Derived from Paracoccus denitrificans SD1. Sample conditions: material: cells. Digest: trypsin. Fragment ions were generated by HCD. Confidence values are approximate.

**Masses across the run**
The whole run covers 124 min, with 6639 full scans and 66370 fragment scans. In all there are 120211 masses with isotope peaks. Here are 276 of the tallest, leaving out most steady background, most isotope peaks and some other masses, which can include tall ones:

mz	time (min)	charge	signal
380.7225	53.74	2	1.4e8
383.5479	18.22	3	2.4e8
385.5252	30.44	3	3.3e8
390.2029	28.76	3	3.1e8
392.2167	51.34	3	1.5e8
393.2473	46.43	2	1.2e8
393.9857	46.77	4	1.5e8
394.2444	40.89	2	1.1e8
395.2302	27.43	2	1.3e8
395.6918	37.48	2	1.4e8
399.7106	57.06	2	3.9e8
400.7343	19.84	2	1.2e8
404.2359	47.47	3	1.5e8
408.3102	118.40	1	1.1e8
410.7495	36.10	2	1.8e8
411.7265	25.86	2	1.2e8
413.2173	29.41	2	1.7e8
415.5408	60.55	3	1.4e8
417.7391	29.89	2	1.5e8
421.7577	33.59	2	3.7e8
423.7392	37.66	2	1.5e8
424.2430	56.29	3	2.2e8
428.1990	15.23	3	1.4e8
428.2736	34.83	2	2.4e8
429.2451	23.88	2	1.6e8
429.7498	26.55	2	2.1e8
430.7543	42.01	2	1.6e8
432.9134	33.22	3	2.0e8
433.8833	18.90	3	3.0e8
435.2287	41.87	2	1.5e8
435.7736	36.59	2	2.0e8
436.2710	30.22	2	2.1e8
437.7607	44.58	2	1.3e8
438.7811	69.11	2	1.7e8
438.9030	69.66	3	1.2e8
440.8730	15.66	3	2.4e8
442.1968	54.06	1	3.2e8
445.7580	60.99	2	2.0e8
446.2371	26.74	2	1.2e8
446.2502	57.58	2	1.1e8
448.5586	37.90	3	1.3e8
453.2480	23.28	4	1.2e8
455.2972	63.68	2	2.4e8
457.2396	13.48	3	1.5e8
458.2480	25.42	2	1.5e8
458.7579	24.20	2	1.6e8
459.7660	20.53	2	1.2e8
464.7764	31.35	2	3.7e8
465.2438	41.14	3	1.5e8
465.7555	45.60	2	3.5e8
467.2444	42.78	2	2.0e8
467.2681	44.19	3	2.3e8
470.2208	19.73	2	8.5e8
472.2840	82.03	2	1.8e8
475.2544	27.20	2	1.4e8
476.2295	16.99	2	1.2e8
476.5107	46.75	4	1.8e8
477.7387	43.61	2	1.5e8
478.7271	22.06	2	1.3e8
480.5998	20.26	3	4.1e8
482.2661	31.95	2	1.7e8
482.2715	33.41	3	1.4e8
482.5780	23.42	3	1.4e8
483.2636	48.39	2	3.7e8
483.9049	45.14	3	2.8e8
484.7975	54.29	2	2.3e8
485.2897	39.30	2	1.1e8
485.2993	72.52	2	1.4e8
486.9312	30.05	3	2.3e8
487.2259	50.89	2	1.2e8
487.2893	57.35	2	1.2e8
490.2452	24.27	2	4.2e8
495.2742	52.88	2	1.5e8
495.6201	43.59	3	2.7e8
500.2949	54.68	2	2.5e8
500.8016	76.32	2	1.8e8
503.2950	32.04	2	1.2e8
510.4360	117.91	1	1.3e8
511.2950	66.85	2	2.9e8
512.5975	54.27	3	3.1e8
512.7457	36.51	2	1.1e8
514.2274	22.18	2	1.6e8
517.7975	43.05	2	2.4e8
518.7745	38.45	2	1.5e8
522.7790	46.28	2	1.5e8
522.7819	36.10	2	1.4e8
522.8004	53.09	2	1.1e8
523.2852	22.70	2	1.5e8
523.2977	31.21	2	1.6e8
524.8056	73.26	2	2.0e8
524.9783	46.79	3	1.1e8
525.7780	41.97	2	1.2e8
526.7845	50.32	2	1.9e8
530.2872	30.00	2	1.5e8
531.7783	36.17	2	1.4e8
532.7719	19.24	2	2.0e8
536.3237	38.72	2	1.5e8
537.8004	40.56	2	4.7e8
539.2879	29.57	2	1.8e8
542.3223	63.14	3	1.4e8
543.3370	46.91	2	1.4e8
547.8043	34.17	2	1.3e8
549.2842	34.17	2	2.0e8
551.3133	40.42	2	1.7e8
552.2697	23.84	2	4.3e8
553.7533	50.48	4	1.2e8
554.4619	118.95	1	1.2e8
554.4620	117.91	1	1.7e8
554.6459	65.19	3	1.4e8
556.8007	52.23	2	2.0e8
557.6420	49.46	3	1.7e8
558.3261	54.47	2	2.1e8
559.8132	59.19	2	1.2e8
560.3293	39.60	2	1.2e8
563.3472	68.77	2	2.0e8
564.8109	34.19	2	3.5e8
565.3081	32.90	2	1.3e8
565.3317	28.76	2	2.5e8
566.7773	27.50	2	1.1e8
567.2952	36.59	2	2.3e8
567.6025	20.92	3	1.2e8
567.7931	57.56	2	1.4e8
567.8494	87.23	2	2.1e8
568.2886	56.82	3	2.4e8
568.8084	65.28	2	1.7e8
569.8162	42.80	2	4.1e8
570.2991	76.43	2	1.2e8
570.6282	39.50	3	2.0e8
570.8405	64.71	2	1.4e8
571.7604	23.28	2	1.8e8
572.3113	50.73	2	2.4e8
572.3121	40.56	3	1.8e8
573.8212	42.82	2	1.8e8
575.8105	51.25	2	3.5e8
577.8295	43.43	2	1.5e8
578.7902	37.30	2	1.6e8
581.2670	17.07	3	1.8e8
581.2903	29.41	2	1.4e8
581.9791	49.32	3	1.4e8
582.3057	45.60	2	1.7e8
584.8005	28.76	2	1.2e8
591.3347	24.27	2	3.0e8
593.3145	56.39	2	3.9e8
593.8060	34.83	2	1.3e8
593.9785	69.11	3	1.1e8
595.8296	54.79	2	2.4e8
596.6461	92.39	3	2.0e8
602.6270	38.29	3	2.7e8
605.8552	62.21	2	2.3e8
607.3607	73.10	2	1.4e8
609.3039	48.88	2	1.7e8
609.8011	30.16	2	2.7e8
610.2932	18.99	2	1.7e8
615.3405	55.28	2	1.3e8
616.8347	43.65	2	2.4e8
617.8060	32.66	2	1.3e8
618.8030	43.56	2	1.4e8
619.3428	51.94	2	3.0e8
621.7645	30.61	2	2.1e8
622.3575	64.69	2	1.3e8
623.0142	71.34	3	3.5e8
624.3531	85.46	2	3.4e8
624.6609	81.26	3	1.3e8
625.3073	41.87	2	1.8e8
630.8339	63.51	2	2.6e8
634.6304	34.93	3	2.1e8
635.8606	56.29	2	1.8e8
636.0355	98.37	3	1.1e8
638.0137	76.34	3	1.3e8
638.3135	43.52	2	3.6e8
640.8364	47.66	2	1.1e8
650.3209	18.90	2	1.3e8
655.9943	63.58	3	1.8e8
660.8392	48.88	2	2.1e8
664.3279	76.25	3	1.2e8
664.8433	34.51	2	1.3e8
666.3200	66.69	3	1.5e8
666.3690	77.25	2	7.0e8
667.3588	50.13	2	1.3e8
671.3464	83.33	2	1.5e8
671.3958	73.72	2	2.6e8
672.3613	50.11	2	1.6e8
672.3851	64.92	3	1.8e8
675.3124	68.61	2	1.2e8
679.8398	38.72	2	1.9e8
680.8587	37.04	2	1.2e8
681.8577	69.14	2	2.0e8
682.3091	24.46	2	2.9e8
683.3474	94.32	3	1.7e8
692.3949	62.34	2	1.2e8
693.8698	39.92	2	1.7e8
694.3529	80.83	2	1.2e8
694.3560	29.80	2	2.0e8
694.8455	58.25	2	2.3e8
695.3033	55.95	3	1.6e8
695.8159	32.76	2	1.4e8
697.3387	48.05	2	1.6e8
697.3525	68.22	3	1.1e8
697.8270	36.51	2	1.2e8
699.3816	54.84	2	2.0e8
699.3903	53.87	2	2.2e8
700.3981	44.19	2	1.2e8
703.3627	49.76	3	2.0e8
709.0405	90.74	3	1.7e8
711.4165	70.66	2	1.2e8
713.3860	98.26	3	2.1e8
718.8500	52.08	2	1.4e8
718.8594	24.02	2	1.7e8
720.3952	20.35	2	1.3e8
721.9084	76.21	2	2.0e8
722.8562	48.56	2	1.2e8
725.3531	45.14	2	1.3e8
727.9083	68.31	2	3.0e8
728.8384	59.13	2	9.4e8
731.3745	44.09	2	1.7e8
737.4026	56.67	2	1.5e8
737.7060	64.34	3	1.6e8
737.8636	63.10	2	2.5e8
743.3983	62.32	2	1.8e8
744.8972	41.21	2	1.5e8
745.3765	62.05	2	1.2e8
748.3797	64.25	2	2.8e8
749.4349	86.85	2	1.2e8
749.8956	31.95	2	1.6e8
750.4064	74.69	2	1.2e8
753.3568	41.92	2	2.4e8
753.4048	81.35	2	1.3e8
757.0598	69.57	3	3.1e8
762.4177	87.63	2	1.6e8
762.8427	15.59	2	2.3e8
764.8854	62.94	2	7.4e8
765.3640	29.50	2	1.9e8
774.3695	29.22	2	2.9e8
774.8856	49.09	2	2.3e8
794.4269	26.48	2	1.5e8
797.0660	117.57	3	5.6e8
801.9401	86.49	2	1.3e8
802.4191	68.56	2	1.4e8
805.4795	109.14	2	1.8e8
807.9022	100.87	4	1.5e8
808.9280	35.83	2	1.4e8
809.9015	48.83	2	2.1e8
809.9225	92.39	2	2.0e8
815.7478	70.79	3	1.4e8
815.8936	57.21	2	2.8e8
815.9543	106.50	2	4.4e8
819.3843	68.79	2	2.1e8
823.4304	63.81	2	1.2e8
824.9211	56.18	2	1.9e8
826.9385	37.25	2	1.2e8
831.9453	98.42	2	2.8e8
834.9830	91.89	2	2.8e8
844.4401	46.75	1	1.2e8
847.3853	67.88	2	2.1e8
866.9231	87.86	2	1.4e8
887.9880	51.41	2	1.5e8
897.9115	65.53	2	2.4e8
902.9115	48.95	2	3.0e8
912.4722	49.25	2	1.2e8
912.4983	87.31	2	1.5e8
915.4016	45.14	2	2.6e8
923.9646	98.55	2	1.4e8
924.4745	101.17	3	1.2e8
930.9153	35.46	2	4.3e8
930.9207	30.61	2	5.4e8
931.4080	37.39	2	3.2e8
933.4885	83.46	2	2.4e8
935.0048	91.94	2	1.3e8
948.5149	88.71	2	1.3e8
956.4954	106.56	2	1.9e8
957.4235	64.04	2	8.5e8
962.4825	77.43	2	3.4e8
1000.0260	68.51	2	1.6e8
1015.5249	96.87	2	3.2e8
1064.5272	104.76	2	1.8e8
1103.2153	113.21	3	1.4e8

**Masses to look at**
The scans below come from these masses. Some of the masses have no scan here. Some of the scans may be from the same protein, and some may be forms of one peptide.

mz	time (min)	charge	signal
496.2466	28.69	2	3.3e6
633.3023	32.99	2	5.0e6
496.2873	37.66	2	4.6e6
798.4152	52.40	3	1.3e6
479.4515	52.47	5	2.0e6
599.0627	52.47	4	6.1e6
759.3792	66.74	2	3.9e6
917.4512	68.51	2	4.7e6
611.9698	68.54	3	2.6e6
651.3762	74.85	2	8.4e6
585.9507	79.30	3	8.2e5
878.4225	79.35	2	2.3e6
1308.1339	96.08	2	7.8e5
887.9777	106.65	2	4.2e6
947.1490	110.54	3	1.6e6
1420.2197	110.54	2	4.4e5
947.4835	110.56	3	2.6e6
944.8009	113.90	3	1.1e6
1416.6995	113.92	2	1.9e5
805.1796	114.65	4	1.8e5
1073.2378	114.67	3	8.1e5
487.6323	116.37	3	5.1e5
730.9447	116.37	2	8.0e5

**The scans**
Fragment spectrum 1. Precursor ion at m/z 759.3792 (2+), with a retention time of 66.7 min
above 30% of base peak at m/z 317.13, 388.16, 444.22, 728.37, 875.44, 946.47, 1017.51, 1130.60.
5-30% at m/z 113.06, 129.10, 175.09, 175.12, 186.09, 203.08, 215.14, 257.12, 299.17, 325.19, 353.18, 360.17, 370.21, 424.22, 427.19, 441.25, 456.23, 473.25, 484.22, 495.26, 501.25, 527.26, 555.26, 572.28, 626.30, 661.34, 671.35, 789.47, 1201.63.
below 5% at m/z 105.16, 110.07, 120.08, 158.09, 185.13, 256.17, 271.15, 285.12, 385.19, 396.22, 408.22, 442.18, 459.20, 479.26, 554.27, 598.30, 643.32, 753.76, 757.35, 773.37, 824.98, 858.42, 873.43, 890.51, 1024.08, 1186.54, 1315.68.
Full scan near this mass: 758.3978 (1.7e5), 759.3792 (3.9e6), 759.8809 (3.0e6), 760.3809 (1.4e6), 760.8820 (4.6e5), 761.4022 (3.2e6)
Matched peaks:
1017.51	y10
946.47	b10
875.44	y8
728.37	y7
444.22	y4
1130.60	y11
317.13	b3
388.16	b4
175.12	y1
572.28	b6
257.12	int. ANA
671.35	y6
360.17	a4
186.09	int. AN
555.26	b6-NH3
1201.63	y12
370.21	int. ANAL
203.08	b2
501.25	b5
299.17	int. NAL
473.25	a5
427.19	y4-NH3
175.09	a2
484.22	b5-NH3
626.30	b7-NH3
325.19	int. VQP
158.09	y1-NH3
643.32	b7
1315.68	y13
120.08	imm(F)
554.27	b6-H2O
773.37	b8-NH3
185.13	int. AL
256.17	int. ALA
858.42	y8-NH3
Leading candidate: MANALAAFGVQPGDR, 99%
Source protein: AMP-dependent synthetase and ligase (Pden_1719, A1B2S2)

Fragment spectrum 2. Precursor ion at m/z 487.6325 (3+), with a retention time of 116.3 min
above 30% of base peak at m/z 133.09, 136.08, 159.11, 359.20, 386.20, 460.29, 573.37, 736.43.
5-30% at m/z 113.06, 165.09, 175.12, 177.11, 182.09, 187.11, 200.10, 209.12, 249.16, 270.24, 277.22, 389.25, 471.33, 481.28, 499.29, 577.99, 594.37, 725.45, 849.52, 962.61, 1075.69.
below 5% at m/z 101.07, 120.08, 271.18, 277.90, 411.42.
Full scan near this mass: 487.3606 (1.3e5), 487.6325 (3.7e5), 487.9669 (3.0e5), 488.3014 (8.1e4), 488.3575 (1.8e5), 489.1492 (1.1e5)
Matched peaks:
136.08	imm(Y)
460.29	y4
573.37	y5
736.43	y6
159.11	a2
386.20	b4
389.25	y3
499.29	b5
849.52	y7
187.11	b2
175.12	y1
962.61	y8
481.28	b5-H2O
725.45	b7
200.10	int. QA
594.37	b6-H2O
1075.69	y9
271.18	y2-NH3
101.07	imm(Q)
Leading candidate: SVQAIILYLATLR, 99%
Source protein: AMP-dependent synthetase and ligase (Pden_1719, A1B2S2)

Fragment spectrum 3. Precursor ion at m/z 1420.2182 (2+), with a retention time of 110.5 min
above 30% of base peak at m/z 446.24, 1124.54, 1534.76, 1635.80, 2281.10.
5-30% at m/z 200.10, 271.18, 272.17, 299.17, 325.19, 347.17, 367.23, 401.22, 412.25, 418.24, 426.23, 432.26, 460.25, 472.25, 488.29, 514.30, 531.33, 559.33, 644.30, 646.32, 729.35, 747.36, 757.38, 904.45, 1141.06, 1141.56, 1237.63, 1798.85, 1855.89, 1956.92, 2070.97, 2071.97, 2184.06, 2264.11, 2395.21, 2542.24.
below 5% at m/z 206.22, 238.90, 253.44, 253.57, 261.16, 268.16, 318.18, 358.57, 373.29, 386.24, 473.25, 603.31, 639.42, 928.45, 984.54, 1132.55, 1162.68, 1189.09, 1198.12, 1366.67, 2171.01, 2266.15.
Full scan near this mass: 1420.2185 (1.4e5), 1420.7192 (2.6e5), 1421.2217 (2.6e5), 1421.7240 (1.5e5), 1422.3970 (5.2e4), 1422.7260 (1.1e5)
Matched peaks:
2281.10	y21
1534.76	y14
446.24	b5
1635.80	y15
1124.54	y10
1855.89	y17
472.25	y4
272.17	y2
559.33	b6
531.33	a6
1956.92	y18
2071.97	y19 13C
1141.56	y21²⁺ 13C
418.24	a5
904.45	y8
1237.63	y11
2264.11	y21-NH3
299.17	b4
644.30	y6
2070.97	y19
401.22	y3
271.18	a4
1141.06	y21²⁺
426.23	int. PLNT
325.19	int. PLN
1798.85	y16
646.32	int. PLNTGY
200.10	b3
757.38	y7
2184.06	y20
1189.09	y22-NH3²⁺
261.16	int. FL
984.54	b10
1366.67	y12
318.18	int. AVF
928.45	y17²⁺
1132.55	y21-NH3²⁺
Leading candidate: AGAVFLPLNTGYTPAEIGYFLGDAEPR, 99%
Source protein: AMP-dependent synthetase and ligase (Pden_1719, A1B2S2)

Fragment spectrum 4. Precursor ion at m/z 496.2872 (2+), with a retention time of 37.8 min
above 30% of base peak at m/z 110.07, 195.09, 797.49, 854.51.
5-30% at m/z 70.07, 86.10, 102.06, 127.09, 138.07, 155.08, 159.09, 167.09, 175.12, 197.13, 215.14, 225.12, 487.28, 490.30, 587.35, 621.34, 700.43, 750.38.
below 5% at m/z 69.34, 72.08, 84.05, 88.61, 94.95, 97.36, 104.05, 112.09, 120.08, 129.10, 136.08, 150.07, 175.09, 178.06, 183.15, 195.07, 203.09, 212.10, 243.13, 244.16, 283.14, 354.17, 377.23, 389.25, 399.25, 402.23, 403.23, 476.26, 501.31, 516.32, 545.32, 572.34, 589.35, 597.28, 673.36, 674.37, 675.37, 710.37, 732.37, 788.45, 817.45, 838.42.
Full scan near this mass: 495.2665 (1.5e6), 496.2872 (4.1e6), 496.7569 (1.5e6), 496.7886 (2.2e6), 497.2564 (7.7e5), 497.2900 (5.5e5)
Matched peaks:
110.07	imm(H)
195.09	b2
797.49	y7
854.51	y8
175.12	y1
86.10	imm(L/I)
587.35	y5
167.09	a2
70.07	imm(P)
487.28	parent-H2O²⁺
700.43	y6
399.25	y7²⁺
516.32	y4
589.35	b6
817.45	b8
403.23	y3
476.26	b5
112.09	imm(R-NH3)
Leading candidate: HGPIALIDR, 99%
Source protein: Glutamine--fructose-6-phosphate aminotransferase [isomerizing] (glmS, A1AZN7)
Looks chimeric with: GPGAIAGYMR (2+, m/z 496.75): b2 155.08, b3 212.10, b4 283.14, y5 597.28, y6 710.37, y8 838.42

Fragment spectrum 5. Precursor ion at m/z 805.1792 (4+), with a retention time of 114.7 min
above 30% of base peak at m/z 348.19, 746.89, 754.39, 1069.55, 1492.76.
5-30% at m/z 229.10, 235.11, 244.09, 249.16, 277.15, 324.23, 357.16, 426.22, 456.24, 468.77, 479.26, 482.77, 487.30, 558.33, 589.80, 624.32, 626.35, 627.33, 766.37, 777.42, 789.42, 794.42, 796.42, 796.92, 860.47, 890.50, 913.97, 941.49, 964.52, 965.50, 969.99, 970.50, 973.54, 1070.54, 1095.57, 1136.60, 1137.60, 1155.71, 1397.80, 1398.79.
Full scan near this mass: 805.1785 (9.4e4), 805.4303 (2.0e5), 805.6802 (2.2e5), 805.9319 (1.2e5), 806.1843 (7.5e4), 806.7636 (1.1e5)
Matched peaks:
1492.76	y13
746.89	y13²⁺
1069.55	b11
348.19	int. LYA
796.92	y14²⁺ 13C
794.42	b9
796.42	y14²⁺
860.47	y8
235.11	int. YA
324.23	int. PIL
626.35	y6
479.26	int. PPGGGL
1137.60	y10 13C
789.42	y7
1136.60	y10
941.49	b10
277.15	int. LY
973.54	y9
624.32	b7
558.33	int. PILYA
249.16	int. LY-CO
229.10	int. MP
357.16	int. PMQ
Leading candidate: LAMPPGGGLFQPILYAVPMQYLAYHTAVAK, 90%
Source protein: Glutamine--fructose-6-phosphate aminotransferase [isomerizing] (glmS, A1AZN7)

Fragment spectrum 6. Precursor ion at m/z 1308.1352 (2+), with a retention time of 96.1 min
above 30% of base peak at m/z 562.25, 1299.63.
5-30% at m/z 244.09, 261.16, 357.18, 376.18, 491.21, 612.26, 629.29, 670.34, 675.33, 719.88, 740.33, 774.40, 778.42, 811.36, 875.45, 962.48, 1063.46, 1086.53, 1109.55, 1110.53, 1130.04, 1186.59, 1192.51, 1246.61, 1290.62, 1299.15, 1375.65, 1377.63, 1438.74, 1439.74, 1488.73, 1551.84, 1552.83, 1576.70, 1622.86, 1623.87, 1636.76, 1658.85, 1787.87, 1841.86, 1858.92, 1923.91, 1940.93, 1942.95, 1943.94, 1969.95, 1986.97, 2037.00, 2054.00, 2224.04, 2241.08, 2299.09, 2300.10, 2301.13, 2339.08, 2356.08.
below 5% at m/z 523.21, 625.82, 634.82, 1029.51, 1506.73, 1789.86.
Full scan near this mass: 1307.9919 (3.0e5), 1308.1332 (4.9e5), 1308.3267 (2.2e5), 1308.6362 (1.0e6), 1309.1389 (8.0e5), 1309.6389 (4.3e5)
Matched peaks: -
Leading candidate: no confident match

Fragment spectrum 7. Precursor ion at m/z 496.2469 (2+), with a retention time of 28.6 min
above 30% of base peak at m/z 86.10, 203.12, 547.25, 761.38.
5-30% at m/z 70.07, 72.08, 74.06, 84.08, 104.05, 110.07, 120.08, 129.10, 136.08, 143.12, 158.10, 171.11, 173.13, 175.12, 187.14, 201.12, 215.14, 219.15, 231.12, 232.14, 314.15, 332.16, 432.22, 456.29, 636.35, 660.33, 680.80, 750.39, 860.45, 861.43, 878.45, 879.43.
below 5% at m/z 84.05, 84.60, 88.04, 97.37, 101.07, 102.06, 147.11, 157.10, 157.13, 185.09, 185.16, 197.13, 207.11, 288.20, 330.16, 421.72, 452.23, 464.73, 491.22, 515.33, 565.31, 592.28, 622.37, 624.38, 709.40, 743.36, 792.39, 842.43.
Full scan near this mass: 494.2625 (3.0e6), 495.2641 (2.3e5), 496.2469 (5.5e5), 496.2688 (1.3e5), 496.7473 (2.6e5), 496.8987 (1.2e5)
Matched peaks:
203.12	a2
761.38	y7
86.10	imm(L/I)
547.25	y5
104.05	imm(M)
231.12	b2
72.08	imm(V)
432.22	y4
660.33	y6
187.14	int. TL-CO
175.12	y1
860.45	y8
232.14	y2
332.16	b3
215.14	int. TL
173.13	int. VT-CO
74.06	imm(T)
201.12	int. VT
314.15	b3-H2O
421.72	y8-H2O²⁺
84.05	imm(E-H2O)
197.13	int. TL-H2O
102.06	imm(E)
88.04	imm(D)
743.36	y7-H2O
Leading candidate: MVTLDAEGR, 99%
Source protein: AMP-dependent synthetase and ligase (Pden_1719, A1B2S2)

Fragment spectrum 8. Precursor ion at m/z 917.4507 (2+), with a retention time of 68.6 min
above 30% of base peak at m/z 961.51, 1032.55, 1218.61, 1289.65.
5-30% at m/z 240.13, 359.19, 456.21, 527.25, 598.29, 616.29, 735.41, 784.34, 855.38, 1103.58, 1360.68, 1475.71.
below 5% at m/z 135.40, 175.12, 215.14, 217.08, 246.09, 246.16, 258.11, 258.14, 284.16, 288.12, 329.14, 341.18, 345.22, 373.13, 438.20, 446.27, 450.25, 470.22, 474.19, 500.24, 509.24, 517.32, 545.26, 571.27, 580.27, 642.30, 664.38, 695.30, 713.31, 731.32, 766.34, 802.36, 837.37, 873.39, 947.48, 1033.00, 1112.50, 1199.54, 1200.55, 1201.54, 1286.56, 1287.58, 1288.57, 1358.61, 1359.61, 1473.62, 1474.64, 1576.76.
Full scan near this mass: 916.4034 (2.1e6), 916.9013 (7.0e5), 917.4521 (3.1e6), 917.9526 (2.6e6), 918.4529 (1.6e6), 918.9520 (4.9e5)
Matched peaks:
961.51	y9
1032.55	y10
1218.61	y12
1289.65	y13
1103.58	y11
1475.71	y15
1360.68	y14
527.25	b6-H2O
598.29	b7-H2O
240.13	b3-H2O
359.19	b4
855.38	b10-H2O
456.21	b5-H2O
784.34	b9-H2O
616.29	b7
735.41	y7
802.36	b9
175.12	y1
545.26	b6
713.31	b8-H2O
664.38	y6
873.39	b10
1576.76	y16
246.16	y2
258.14	b3
731.32	b8
341.18	b4-H2O
288.12	int. TDA
258.11	int. DAA
446.27	y4
215.14	int. LT
217.08	int. TD
373.13	int. DAAD
345.22	y3
329.14	int. AADA
Leading candidate: GSLTDAADAAPEAFATVAR, 99%
Source protein: AMP-dependent synthetase and ligase (Pden_1719, A1B2S2)

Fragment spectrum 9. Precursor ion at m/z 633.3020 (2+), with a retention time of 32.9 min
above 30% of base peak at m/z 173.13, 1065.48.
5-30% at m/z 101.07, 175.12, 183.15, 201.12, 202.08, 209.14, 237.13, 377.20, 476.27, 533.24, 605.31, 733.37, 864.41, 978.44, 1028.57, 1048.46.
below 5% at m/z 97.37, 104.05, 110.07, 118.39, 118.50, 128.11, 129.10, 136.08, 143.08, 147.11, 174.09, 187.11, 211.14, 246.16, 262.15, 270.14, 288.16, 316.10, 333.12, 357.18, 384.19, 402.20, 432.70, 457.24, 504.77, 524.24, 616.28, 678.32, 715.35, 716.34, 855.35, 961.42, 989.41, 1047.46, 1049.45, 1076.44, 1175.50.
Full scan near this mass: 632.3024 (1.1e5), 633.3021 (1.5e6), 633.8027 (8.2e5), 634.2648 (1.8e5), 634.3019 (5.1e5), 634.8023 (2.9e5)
Matched peaks:
173.13	a2
1065.48	y9
201.12	b2
733.37	y6
605.31	y5
864.41	y7
978.44	y8
202.08	int. SN
377.20	y3
476.27	y4
175.12	y1
101.07	imm(Q)
1048.46	y9-NH3
246.16	y2
716.34	y6-NH3
288.16	b3
333.12	int. SNM
104.05	imm(M)
357.18	int. QEV
384.19	b4-H2O
402.20	b4
187.11	int. VS
715.35	y6-H2O
174.09	int. SN-CO
432.70	y7²⁺
1047.46	y9-H2O
961.42	y8-NH3
524.24	y9-H2O²⁺
270.14	b3-H2O
Leading candidate: TVSNMQEVMAR, 99%
Source protein: Glutamine--fructose-6-phosphate aminotransferase [isomerizing] (glmS, A1AZN7)

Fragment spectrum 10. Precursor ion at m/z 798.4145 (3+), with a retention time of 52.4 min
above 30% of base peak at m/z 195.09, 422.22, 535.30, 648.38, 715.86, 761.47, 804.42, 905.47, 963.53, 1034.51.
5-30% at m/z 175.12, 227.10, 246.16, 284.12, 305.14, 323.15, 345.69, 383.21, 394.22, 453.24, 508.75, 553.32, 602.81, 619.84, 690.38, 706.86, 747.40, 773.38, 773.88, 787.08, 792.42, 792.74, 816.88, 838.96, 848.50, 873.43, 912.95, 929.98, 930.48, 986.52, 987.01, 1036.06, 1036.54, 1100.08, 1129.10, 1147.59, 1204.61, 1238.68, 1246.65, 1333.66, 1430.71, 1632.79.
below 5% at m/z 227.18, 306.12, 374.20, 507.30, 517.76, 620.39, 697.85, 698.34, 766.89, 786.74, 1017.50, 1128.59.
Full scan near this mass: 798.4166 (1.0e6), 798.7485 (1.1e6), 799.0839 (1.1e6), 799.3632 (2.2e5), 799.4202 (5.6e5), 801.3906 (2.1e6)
Matched peaks:
715.86	y14²⁺
963.53	b9
648.38	b6
905.47	y9
1034.51	y10
195.09	b2
804.42	y8
422.22	b4
761.47	b7
535.30	b5
1430.71	y14
792.42	parent-H2O³⁺
553.32	y5
453.24	y9²⁺
792.74	parent-NH3³⁺
602.81	y12²⁺
323.15	b3
987.01	y19²⁺ 13C
816.88	y16²⁺
383.21	y3
1204.61	y12
1246.65	b12
930.48	y18²⁺ 13C
175.12	y1
873.43	y17²⁺
284.12	int. PEG
305.14	b3-H2O
986.52	y19²⁺
345.69	y6²⁺
929.98	y18²⁺
747.40	y7
706.86	y14-H2O²⁺
773.88	y15²⁺ 13C
246.16	y2
394.22	a4
1147.59	y11
508.75	y10-H2O²⁺
1100.08	y21²⁺
773.38	y15²⁺
1036.06	y20²⁺
1333.66	y13
227.10	int. PE
848.50	b8
1632.79	y16
690.38	y6
1128.59	y22²⁺
517.76	y10²⁺
306.12	b3-NH3
507.30	a5
620.39	a6
227.18	int. LL
374.20	y7²⁺
Leading candidate: HGQVLLISDPEGLETGGHGIHAR, 99%
Source protein: Glutamine--fructose-6-phosphate aminotransferase [isomerizing] (glmS, A1AZN7)

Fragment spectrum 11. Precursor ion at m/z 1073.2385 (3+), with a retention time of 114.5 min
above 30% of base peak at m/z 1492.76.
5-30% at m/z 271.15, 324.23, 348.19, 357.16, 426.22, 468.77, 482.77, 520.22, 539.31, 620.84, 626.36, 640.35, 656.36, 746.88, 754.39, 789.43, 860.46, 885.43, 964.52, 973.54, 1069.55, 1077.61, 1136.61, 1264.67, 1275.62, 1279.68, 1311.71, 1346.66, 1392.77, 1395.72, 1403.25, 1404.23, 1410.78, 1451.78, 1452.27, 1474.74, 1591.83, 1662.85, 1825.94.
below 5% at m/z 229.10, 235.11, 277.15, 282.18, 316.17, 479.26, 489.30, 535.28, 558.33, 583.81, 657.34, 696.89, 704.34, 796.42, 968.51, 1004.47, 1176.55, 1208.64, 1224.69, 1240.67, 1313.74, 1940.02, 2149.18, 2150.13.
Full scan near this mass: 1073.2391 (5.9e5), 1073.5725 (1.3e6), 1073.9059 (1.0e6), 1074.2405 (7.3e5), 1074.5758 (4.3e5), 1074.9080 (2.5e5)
Same neutral mass as scan 5, in a different charge state and at about the same time. Shared peaks include that scan's y6, y7, y8, y9, y10, y13, y13²⁺ and y14²⁺.
Matched peaks:
1492.76	y13
746.88	y13²⁺
1069.55	b11
860.46	y8
626.36	y6
1452.27	y27²⁺ 13C
1136.61	y10
973.54	y9
357.16	int. PMQ
789.43	y7
324.23	int. PIL
1591.83	y14
1279.68	b13
1264.67	y11
1474.74	y13-H2O
1451.78	y27²⁺
1662.85	y15
348.19	int. LYA
1392.77	b14
1395.72	y12
520.22	int. PMQY
1403.25	y26²⁺
1825.94	y16
796.42	y14²⁺
316.17	b3
2149.18	y19
277.15	int. LY
229.10	int. MP
235.11	int. YA
489.30	y5
558.33	int. PILYA
479.26	int. PPGGGL
704.34	int. PMQYLA
Leading candidate: LAMPPGGGLFQPILYAVPMQYLAYHTAVAK, 99%
Source protein: Glutamine--fructose-6-phosphate aminotransferase [isomerizing] (glmS, A1AZN7)

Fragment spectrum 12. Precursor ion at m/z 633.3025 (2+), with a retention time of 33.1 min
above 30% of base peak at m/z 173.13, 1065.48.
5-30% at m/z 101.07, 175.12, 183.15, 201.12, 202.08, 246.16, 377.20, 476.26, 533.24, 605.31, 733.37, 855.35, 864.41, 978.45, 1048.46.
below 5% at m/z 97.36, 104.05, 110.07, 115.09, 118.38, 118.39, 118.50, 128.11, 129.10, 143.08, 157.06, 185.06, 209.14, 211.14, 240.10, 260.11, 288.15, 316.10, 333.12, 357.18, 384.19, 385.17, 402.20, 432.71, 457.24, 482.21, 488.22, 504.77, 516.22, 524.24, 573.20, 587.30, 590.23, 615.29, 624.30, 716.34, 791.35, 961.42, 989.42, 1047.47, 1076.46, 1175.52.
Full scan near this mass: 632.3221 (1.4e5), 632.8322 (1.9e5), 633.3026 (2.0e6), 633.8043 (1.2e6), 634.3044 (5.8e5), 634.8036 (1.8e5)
Same precursor as scan 9 and at about the same time. The peaks in common include scan 9's y3, y4, y5, y6, y7, y7²⁺, y8 and y9.
Matched peaks:
173.13	a2
1065.48	y9
201.12	b2
733.37	y6
605.31	y5
864.41	y7
202.08	int. SN
978.45	y8
377.20	y3
476.26	y4
175.12	y1
1048.46	y9-NH3
101.07	imm(Q)
246.16	y2
288.15	b3
333.12	int. SNM
716.34	y6-NH3
104.05	imm(M)
524.24	y9-H2O²⁺
384.19	b4-H2O
402.20	b4
357.18	int. QEV
432.71	y7²⁺
624.30	parent-H2O²⁺
1047.47	y9-H2O
961.42	y8-NH3
587.30	y5-H2O
488.22	int. MQEV
385.17	b4-NH3
260.11	int. MQ
Leading candidate: TVSNMQEVMAR, 99%
Source protein: Glutamine--fructose-6-phosphate aminotransferase [isomerizing] (glmS, A1AZN7)

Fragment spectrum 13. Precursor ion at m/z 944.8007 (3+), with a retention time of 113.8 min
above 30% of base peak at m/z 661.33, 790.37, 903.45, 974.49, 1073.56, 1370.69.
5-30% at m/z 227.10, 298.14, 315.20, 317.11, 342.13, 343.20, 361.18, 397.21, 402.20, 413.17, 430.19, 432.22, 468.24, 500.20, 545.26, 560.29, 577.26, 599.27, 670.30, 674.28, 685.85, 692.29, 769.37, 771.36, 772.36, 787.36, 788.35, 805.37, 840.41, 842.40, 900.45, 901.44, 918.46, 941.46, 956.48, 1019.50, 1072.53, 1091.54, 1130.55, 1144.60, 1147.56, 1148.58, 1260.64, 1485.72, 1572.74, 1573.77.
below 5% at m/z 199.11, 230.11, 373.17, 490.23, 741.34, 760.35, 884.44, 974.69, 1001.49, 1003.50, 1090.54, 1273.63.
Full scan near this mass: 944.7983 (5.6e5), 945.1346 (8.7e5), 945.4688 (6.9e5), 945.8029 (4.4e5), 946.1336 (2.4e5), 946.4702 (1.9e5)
Matched peaks:
974.49	y9
903.45	y8
790.37	y7
661.33	y6
1073.56	y10
1370.69	y13
298.14	int. PEA
918.46	b8
227.10	int. PE
432.22	y4
805.37	b7
685.85	y13²⁺
1572.74	y15
361.18	y3
1144.60	y11
430.19	b4
788.35	b7-NH3
317.11	b3
397.21	int. PEAV
1072.53	b10-H2O
772.36	y7-H2O
1019.50	b9
1147.56	b11
468.24	int. PEAVA
402.20	a4
413.17	b4-NH3
343.20	int. LTAG
1485.72	y14
956.48	y9-H2O
1260.64	b12
342.13	int. DPE
900.45	b8-H2O
577.26	b5
674.28	b6-H2O
787.36	b7-H2O
692.29	b6
1001.49	b9-H2O
230.11	int. TQ
199.11	int. PE-CO
373.17	int. GISD
1273.63	y12
1090.54	b10
490.23	int. DNLF
Leading candidate: SDNLFDLLTAGISDPEAVAIETQAGER, 99%
Source protein: AMP-dependent synthetase and ligase (Pden_1719, A1B2S2)

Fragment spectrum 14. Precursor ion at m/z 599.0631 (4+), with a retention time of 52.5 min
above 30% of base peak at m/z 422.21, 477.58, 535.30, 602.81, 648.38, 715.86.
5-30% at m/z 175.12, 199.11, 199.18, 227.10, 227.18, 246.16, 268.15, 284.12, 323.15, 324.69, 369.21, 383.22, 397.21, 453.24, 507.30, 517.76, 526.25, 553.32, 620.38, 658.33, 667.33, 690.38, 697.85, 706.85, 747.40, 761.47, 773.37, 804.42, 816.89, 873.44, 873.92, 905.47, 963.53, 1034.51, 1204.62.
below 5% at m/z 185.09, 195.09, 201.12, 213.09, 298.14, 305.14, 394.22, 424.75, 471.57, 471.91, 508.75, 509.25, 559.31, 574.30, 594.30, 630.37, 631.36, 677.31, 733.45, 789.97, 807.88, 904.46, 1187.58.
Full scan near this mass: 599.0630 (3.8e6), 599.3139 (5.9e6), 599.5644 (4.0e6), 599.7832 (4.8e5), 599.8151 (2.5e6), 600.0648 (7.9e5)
The same neutral mass as scan 10, at another charge and at about the same time. Recurring here: that scan's y10, y10²⁺, y12, y12²⁺, y14²⁺, y15²⁺, y16²⁺ and y17²⁺.
Matched peaks:
715.86	y14²⁺
648.38	b6
535.30	b5
477.58	y14³⁺
602.81	y12²⁺
422.21	b4
905.47	y9
816.89	y16²⁺
804.42	y8
1034.51	y10
553.32	y5
667.33	y13²⁺
706.85	y14-H2O²⁺
227.10	int. PE
761.47	b7
963.53	b9
383.22	y3
1204.62	y12
268.15	b5²⁺
284.12	int. PEG
175.12	y1
199.11	int. PE-CO
773.37	y15²⁺
453.24	y9²⁺
323.15	b3
620.38	a6
517.76	y10²⁺
324.69	b6²⁺
199.18	int. LL-CO
747.40	y7
873.44	y17²⁺
658.33	y13-H2O²⁺
246.16	y2
690.38	y6
397.21	int. PEGL
227.18	int. LL
526.25	int. PEGLE
507.30	a5
394.22	a4
574.30	y11²⁺
594.30	y12-NH3²⁺
509.25	y10-H2O²⁺ 13C
508.75	y10-H2O²⁺
201.12	int. IS
807.88	y16-H2O²⁺
195.09	b2
185.09	int. DP-CO
213.09	int. DP
424.75	b8²⁺
631.36	b6-NH3
305.14	b3-H2O
1187.58	y12-NH3
630.37	b6-H2O
Leading candidate: HGQVLLISDPEGLETGGHGIHAR, 99%
Source protein: Glutamine--fructose-6-phosphate aminotransferase [isomerizing] (glmS, A1AZN7)

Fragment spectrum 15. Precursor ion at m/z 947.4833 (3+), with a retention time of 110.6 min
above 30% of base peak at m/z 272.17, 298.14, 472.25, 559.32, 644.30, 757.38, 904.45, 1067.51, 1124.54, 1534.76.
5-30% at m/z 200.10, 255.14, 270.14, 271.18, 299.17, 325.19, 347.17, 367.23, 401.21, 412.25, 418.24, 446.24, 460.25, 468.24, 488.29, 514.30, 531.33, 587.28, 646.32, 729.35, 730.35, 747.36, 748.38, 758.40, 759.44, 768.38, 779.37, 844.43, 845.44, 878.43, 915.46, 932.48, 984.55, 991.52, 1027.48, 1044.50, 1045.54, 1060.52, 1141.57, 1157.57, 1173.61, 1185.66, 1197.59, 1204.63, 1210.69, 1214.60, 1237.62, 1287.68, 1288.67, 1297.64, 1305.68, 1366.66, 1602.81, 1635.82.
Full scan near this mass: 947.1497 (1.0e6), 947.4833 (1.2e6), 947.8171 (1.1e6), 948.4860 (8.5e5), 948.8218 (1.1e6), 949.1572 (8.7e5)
Matched peaks:
1124.54	y10
644.30	y6
272.17	y2
904.45	y8
757.38	y7
559.32	b6
298.14	int. PAE
1067.51	y9
472.25	y4
1534.76	y14
1305.68	b13
1237.62	y11
446.24	b5
587.28	y5
401.21	y3
531.33	a6
646.32	int. PLNTGY
271.18	a4
299.17	b4
1288.67	b13-H2O 13C
200.10	b3
418.24	a5
1602.81	b16
1204.63	b12
325.19	int. PLN
1287.68	b13-H2O
1366.66	y12
255.14	y2-NH3
1027.48	y19-NH3²⁺
984.55	b10
468.24	int. PAEIG
270.14	int. TPA
1197.59	y22²⁺
Leading candidate: AGAVFLPLNTGYTPAEIGYFLGDAEPR at M+1, 99%
Source protein: AMP-dependent synthetase and ligase (Pden_1719, A1B2S2)

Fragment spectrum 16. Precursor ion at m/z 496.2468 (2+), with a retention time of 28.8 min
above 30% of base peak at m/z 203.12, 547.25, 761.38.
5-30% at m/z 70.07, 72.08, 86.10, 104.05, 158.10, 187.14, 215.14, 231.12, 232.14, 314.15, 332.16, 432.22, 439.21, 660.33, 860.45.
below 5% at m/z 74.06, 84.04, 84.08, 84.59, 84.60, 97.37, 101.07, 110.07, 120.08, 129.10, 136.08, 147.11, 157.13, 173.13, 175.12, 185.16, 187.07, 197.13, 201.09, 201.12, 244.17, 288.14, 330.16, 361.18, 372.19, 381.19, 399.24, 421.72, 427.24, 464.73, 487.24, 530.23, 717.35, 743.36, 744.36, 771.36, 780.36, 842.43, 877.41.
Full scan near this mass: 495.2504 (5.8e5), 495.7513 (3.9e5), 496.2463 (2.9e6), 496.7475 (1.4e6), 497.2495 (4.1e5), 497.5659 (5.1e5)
The same precursor as scan 7 and at about the same time. Recurring here: scan 7's b3, y1, y2, y4, y5, y6, y7 and y8.
Matched peaks:
203.12	a2
761.38	y7
547.25	y5
231.12	b2
104.05	imm(M)
86.10	imm(L/I)
432.22	y4
660.33	y6
187.14	int. TL-CO
72.08	imm(V)
232.14	y2
860.45	y8
332.16	b3
314.15	b3-H2O
215.14	int. TL
175.12	y1
74.06	imm(T)
201.12	int. VT
421.72	y8-H2O²⁺
361.18	y3
330.16	int. TLD
487.24	parent-H2O²⁺
743.36	y7-H2O
173.13	int. VT-CO
84.04	imm(E-H2O)
530.23	y5-NH3
197.13	int. TL-H2O
187.07	int. DA
744.36	y7-NH3
381.19	y7²⁺
201.09	int. AE
372.19	y7-H2O²⁺
427.24	b4-H2O
Leading candidate: MVTLDAEGR, 99%
Source protein: AMP-dependent synthetase and ligase (Pden_1719, A1B2S2)

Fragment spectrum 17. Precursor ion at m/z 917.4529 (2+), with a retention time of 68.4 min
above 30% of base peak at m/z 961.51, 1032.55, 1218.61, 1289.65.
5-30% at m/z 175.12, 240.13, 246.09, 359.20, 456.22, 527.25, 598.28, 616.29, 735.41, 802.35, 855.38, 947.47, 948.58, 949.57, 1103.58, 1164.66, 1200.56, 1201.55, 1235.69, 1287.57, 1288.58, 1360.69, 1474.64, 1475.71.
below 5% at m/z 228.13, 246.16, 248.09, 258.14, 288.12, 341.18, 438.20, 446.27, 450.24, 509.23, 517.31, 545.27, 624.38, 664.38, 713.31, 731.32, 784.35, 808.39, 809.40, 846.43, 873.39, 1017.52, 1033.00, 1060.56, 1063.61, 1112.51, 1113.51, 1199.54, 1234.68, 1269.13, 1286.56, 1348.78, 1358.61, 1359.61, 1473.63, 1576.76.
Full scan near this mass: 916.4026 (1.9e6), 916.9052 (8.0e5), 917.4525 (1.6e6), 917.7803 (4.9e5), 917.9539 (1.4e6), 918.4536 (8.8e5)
The same precursor as scan 8 and at about the same time. Shared peaks include scan 8's y9, y10, y11, y12, y13, y14, y15 and y16.
Matched peaks:
961.51	y9
1218.61	y12
1032.55	y10
1289.65	y13
1103.58	y11
1360.69	y14
1475.71	y15
175.12	y1
240.13	b3-H2O
735.41	y7
802.35	b9
527.25	b6-H2O
855.38	b10-H2O
616.29	b7
598.28	b7-H2O
873.39	b10
713.31	b8-H2O
784.35	b9-H2O
731.32	b8
1576.76	y16
341.18	b4-H2O
246.16	y2
664.38	y6
258.14	b3
288.12	int. TDA
446.27	y4
517.31	y5
Leading candidate: GSLTDAADAAPEAFATVAR, 99%
Source protein: AMP-dependent synthetase and ligase (Pden_1719, A1B2S2)

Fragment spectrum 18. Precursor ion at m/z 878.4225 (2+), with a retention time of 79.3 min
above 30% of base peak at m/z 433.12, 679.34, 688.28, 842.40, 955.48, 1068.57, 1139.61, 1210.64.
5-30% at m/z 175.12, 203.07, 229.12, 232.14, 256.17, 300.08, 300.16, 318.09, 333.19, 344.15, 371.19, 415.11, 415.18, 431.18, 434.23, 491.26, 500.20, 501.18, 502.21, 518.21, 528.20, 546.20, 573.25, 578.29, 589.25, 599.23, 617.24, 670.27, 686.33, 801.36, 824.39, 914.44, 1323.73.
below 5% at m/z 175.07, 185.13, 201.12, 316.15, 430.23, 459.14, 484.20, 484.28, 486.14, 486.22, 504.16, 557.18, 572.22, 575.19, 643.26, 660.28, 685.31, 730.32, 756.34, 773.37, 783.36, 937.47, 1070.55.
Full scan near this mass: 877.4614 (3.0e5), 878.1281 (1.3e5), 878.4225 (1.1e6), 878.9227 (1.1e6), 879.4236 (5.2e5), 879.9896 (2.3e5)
Matched peaks:
842.40	y8
955.48	y9
1139.61	y11
1068.57	y10
1210.64	y12
679.34	y7
433.12	b4
688.28	b7
578.29	y6
617.24	b6
491.26	y5
801.36	b8
318.09	b3
546.20	b5
518.21	a5
203.07	b2
670.27	b7-H2O
229.12	int. DL
599.23	b6-H2O
300.16	int. DLA
300.08	b3-H2O
371.19	int. DLAA
333.19	y3
914.44	b9
431.18	int. SDDL
175.12	y1
415.11	b4-H2O
344.15	int. DDL
256.17	int. LAA
1323.73	y13
434.23	y4
415.18	int. DDLA
528.20	b5-H2O
589.25	a6
232.14	y2
824.39	y8-H2O
783.36	b8-H2O
175.07	a2
185.13	int. LA
660.28	a7
937.47	y9-H2O
773.37	a8
201.12	int. DL-CO
Leading candidate: DSDDLAALLYTSGTTGR, 99%
Source protein: AMP-dependent synthetase and ligase (Pden_1719, A1B2S2)

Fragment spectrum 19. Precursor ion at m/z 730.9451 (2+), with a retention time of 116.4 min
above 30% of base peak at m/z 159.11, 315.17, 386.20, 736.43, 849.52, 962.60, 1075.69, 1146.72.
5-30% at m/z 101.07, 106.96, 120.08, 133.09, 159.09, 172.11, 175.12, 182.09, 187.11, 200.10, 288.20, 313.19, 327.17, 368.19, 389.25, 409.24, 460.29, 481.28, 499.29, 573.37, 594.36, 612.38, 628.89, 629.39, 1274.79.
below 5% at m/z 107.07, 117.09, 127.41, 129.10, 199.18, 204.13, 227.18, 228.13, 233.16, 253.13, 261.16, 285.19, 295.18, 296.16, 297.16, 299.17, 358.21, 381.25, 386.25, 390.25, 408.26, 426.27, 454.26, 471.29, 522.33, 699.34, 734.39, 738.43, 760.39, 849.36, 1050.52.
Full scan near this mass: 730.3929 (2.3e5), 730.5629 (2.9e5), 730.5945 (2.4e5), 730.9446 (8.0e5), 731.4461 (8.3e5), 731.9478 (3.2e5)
Same neutral mass as scan 2, in a different charge state and at about the same time. The peaks in common include that scan's y1, y3, y4, y5, y6, y7, y8 and y9.
Matched peaks:
962.60	y8
386.20	b4
849.52	y7
736.43	y6
315.17	b3
159.11	a2
1075.69	y9
1146.72	y10
187.11	b2
101.07	imm(Q)
499.29	b5
200.10	int. QA
460.29	y4
573.37	y5
313.19	int. QAI
175.12	y1
389.25	y3
368.19	b4-H2O
629.39	y11-H2O²⁺ 13C
481.28	b5-H2O
1274.79	y11
628.89	y11-H2O²⁺
612.38	b6
172.11	int. QA-CO
594.36	b6-H2O
288.20	y2
227.18	int. II
471.29	a5
358.21	a4
228.13	int. VQ
426.27	int. QAII
299.17	int. VQA
199.18	int. II-CO
297.16	b3-H2O
Leading candidate: SVQAIILYLATLR, 99%
Source protein: AMP-dependent synthetase and ligase (Pden_1719, A1B2S2)

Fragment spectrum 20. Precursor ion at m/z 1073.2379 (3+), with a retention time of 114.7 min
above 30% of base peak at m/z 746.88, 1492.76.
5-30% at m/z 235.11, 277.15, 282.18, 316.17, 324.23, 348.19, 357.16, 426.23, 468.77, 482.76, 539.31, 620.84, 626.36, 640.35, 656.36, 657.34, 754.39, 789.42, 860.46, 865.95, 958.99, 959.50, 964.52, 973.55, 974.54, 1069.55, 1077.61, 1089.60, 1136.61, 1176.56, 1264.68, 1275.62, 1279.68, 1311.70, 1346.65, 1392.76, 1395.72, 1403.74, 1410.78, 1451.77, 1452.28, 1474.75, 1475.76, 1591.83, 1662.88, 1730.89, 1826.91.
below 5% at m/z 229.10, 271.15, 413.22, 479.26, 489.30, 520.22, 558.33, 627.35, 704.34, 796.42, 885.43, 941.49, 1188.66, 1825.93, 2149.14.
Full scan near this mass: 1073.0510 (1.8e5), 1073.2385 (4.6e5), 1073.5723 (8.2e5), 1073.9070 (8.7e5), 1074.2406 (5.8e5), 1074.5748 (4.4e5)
The same precursor as scan 11 and at about the same time. Shared peaks include that scan's y13, y13²⁺, y14, y14²⁺, y15, y16, y19 and y27²⁺.
Matched peaks:
1492.76	y13
746.88	y13²⁺
1069.55	b11
1452.28	y27²⁺ 13C
626.36	y6
860.46	y8
1136.61	y10
357.16	int. PMQ
789.42	y7
973.55	y9
1662.88	y15
1591.83	y14
1279.68	b13
324.23	int. PIL
316.17	b3
348.19	int. LYA
1264.68	y11
1474.75	y13-H2O
277.15	int. LY
1451.77	y27²⁺
1392.76	b14
235.11	int. YA
229.10	int. MP
520.22	int. PMQY
796.42	y14²⁺
413.22	b4
1825.93	y16
704.34	int. PMQYLA
489.30	y5
558.33	int. PILYA
941.49	b10
2149.14	y19
479.26	int. PPGGGL
Leading candidate: LAMPPGGGLFQPILYAVPMQYLAYHTAVAK, 99%
Source protein: Glutamine--fructose-6-phosphate aminotransferase [isomerizing] (glmS, A1AZN7)

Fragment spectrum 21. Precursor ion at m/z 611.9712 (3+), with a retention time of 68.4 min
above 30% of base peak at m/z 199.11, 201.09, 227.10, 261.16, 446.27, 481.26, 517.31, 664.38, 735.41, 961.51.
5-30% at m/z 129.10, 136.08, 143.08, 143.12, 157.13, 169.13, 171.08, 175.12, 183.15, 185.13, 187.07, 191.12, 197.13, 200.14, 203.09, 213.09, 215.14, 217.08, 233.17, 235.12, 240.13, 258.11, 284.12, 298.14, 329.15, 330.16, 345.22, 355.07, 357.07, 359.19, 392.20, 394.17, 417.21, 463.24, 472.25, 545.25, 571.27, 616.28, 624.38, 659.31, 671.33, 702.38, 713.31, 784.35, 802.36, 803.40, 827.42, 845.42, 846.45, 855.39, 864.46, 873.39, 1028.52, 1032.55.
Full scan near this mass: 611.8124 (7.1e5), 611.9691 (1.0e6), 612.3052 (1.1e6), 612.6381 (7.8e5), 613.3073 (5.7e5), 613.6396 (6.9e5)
Same neutral mass as scan 17, at another charge and at about the same time. The peaks in common include that scan's b10, y1, y4, y5, y6, y7, y9 and y10.
Matched peaks:
961.51	y9
735.41	y7
481.26	y9²⁺
517.31	y5
664.38	y6
227.10	int. PE
446.27	y4
201.09	int. EA
199.11	int. PE-CO
864.46	y8
298.14	int. APE
175.12	y1
240.13	b3-H2O
258.11	int. DAA
197.13	int. LT-H2O
784.35	b9-H2O
873.39	b10
472.25	y9-H2O²⁺
187.07	int. DA
143.08	int. AA
1032.55	y10
855.39	b10-H2O
217.08	int. TD
329.15	int. AADA
215.14	int. LT
846.45	y8-H2O
713.31	b8-H2O
802.36	b9
345.22	y3
359.19	b4
545.25	b6
845.42	y17²⁺
Leading candidate: GSLTDAADAAPEAFATVAR, 99%
Source protein: AMP-dependent synthetase and ligase (Pden_1719, A1B2S2)

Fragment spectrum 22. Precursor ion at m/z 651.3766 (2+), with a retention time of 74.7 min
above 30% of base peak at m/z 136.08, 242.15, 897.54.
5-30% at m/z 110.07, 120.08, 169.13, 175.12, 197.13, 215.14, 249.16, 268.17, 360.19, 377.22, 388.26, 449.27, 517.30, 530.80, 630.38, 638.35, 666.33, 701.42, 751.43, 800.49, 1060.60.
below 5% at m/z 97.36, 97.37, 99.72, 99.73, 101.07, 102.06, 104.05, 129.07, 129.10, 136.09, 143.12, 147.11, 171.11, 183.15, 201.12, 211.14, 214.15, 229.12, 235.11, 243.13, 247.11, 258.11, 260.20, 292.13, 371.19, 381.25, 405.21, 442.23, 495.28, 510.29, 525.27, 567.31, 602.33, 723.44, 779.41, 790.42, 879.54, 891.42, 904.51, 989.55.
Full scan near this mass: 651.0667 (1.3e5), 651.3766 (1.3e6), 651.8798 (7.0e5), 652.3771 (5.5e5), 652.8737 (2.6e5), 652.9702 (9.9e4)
Matched peaks:
897.54	y9
242.15	b3
136.08	imm(Y)
449.27	y9²⁺
197.13	int. PV
701.42	y7
1060.60	y10
377.22	a4
169.13	int. PV-CO
800.49	y8
388.26	y4
630.38	y6
268.17	int. PVA
517.30	y5
360.19	int. YPV
215.14	int. LE-CO
530.80	y10²⁺
129.10	y1-H2O
510.29	int. PVALE
214.15	a3
381.25	int. PVAL
129.07	b2
147.11	y1
405.21	b4
101.07	a2
243.13	int. LE
258.11	int. EGA
143.12	int. VA-CO
260.20	y2
371.19	int. ALEG
102.06	imm(E)
567.31	int. PVALEG
171.11	int. VA
879.54	y9-H2O
Leading candidate: GALYPVALEGALK, 99%
Source protein: Glutamine--fructose-6-phosphate aminotransferase [isomerizing] (glmS, A1AZN7)

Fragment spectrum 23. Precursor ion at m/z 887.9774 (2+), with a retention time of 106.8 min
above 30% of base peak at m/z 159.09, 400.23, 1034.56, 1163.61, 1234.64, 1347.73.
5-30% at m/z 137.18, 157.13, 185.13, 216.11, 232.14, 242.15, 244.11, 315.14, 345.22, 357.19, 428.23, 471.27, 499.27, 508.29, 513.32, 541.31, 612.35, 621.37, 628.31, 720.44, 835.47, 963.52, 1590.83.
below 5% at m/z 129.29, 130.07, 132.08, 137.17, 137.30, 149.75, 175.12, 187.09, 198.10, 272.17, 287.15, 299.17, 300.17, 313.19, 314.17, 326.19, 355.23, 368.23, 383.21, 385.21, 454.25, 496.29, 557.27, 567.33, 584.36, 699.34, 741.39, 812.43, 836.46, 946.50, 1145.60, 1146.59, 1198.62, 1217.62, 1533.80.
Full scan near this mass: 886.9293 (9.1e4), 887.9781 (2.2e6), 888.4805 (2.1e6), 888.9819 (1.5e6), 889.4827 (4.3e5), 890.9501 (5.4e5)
Matched peaks:
1234.64	y11
1347.73	y12
1163.61	y10
1034.56	y9
400.23	a4
159.09	imm(W)
428.23	b4
963.52	y8
244.11	int. GW
508.29	y4
315.14	int. AGW
720.44	y6
232.14	y2
835.47	y7
216.11	int. GW-CO
621.37	y5
345.22	y3
185.13	b2
242.15	b3
357.19	int. GWL
513.32	a5
541.31	b5
157.13	a2
1590.83	y14
612.35	b6
1145.60	y10-H2O
175.12	y1
741.39	b7
1146.59	y10-NH3
272.17	int. WL-CO
385.21	int. LAEA
300.17	int. WL
946.50	y8-NH3
584.36	a6
314.17	int. LAE
812.43	b8
1217.62	y11-NH3
1533.80	y13
Leading candidate: LAGWLAEAQDVLYLGR, 99%
Source protein: Glutamine--fructose-6-phosphate aminotransferase [isomerizing] (glmS, A1AZN7)

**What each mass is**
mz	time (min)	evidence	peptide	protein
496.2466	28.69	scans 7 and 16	MVTLDAEGR	AMP-dependent synthetase and ligase (A1B2S2)
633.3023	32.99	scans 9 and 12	TVSNMQEVMAR	glmS
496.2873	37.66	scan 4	HGPIALIDR	glmS
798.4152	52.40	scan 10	HGQVLLISDPEGLETGGHGIHAR	glmS
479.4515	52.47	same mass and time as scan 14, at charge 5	HGQVLLISDPEGLETGGHGIHAR	glmS
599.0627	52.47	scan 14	HGQVLLISDPEGLETGGHGIHAR	glmS
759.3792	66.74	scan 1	MANALAAFGVQPGDR	AMP-dependent synthetase and ligase (A1B2S2)
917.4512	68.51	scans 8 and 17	GSLTDAADAAPEAFATVAR	AMP-dependent synthetase and ligase (A1B2S2)
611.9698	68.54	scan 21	GSLTDAADAAPEAFATVAR	AMP-dependent synthetase and ligase (A1B2S2)
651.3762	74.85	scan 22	GALYPVALEGALK	glmS
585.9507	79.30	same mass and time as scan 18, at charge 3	DSDDLAALLYTSGTTGR	AMP-dependent synthetase and ligase (A1B2S2)
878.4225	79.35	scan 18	DSDDLAALLYTSGTTGR	AMP-dependent synthetase and ligase (A1B2S2)
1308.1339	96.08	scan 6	not assigned	-
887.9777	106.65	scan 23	LAGWLAEAQDVLYLGR	glmS
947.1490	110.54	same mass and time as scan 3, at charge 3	AGAVFLPLNTGYTPAEIGYFLGDAEPR	AMP-dependent synthetase and ligase (A1B2S2)
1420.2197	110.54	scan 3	AGAVFLPLNTGYTPAEIGYFLGDAEPR	AMP-dependent synthetase and ligase (A1B2S2)
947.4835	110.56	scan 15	AGAVFLPLNTGYTPAEIGYFLGDAEPR at M+1	AMP-dependent synthetase and ligase (A1B2S2)
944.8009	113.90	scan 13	SDNLFDLLTAGISDPEAVAIETQAGER	AMP-dependent synthetase and ligase (A1B2S2)
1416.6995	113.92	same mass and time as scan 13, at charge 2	SDNLFDLLTAGISDPEAVAIETQAGER	AMP-dependent synthetase and ligase (A1B2S2)
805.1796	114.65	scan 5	LAMPPGGGLFQPILYAVPMQYLAYHTAVAK	glmS
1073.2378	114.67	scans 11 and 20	LAMPPGGGLFQPILYAVPMQYLAYHTAVAK	glmS
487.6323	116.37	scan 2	SVQAIILYLATLR	AMP-dependent synthetase and ligase (A1B2S2)
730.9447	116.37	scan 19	SVQAIILYLATLR	AMP-dependent synthetase and ligase (A1B2S2)

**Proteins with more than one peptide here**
- Scans 1, 2, 3, 7, 8, 13, 15, 16, 17, 18, 19 and 21: 7 peptides of AMP-dependent synthetase and ligase (Pden_1719, A1B2S2). These scans cover residues 2-28, 41-55, 63-102 and 125-169 of its 503 residues.
- Scans 4, 5, 9, 10, 11, 12, 14, 20, 22 and 23: 6 peptides of Glutamine--fructose-6-phosphate aminotransferase [isomerizing] (glmS, A1AZN7). These scans cover residues 453-481, 500-508 and 525-588 of its 605 residues.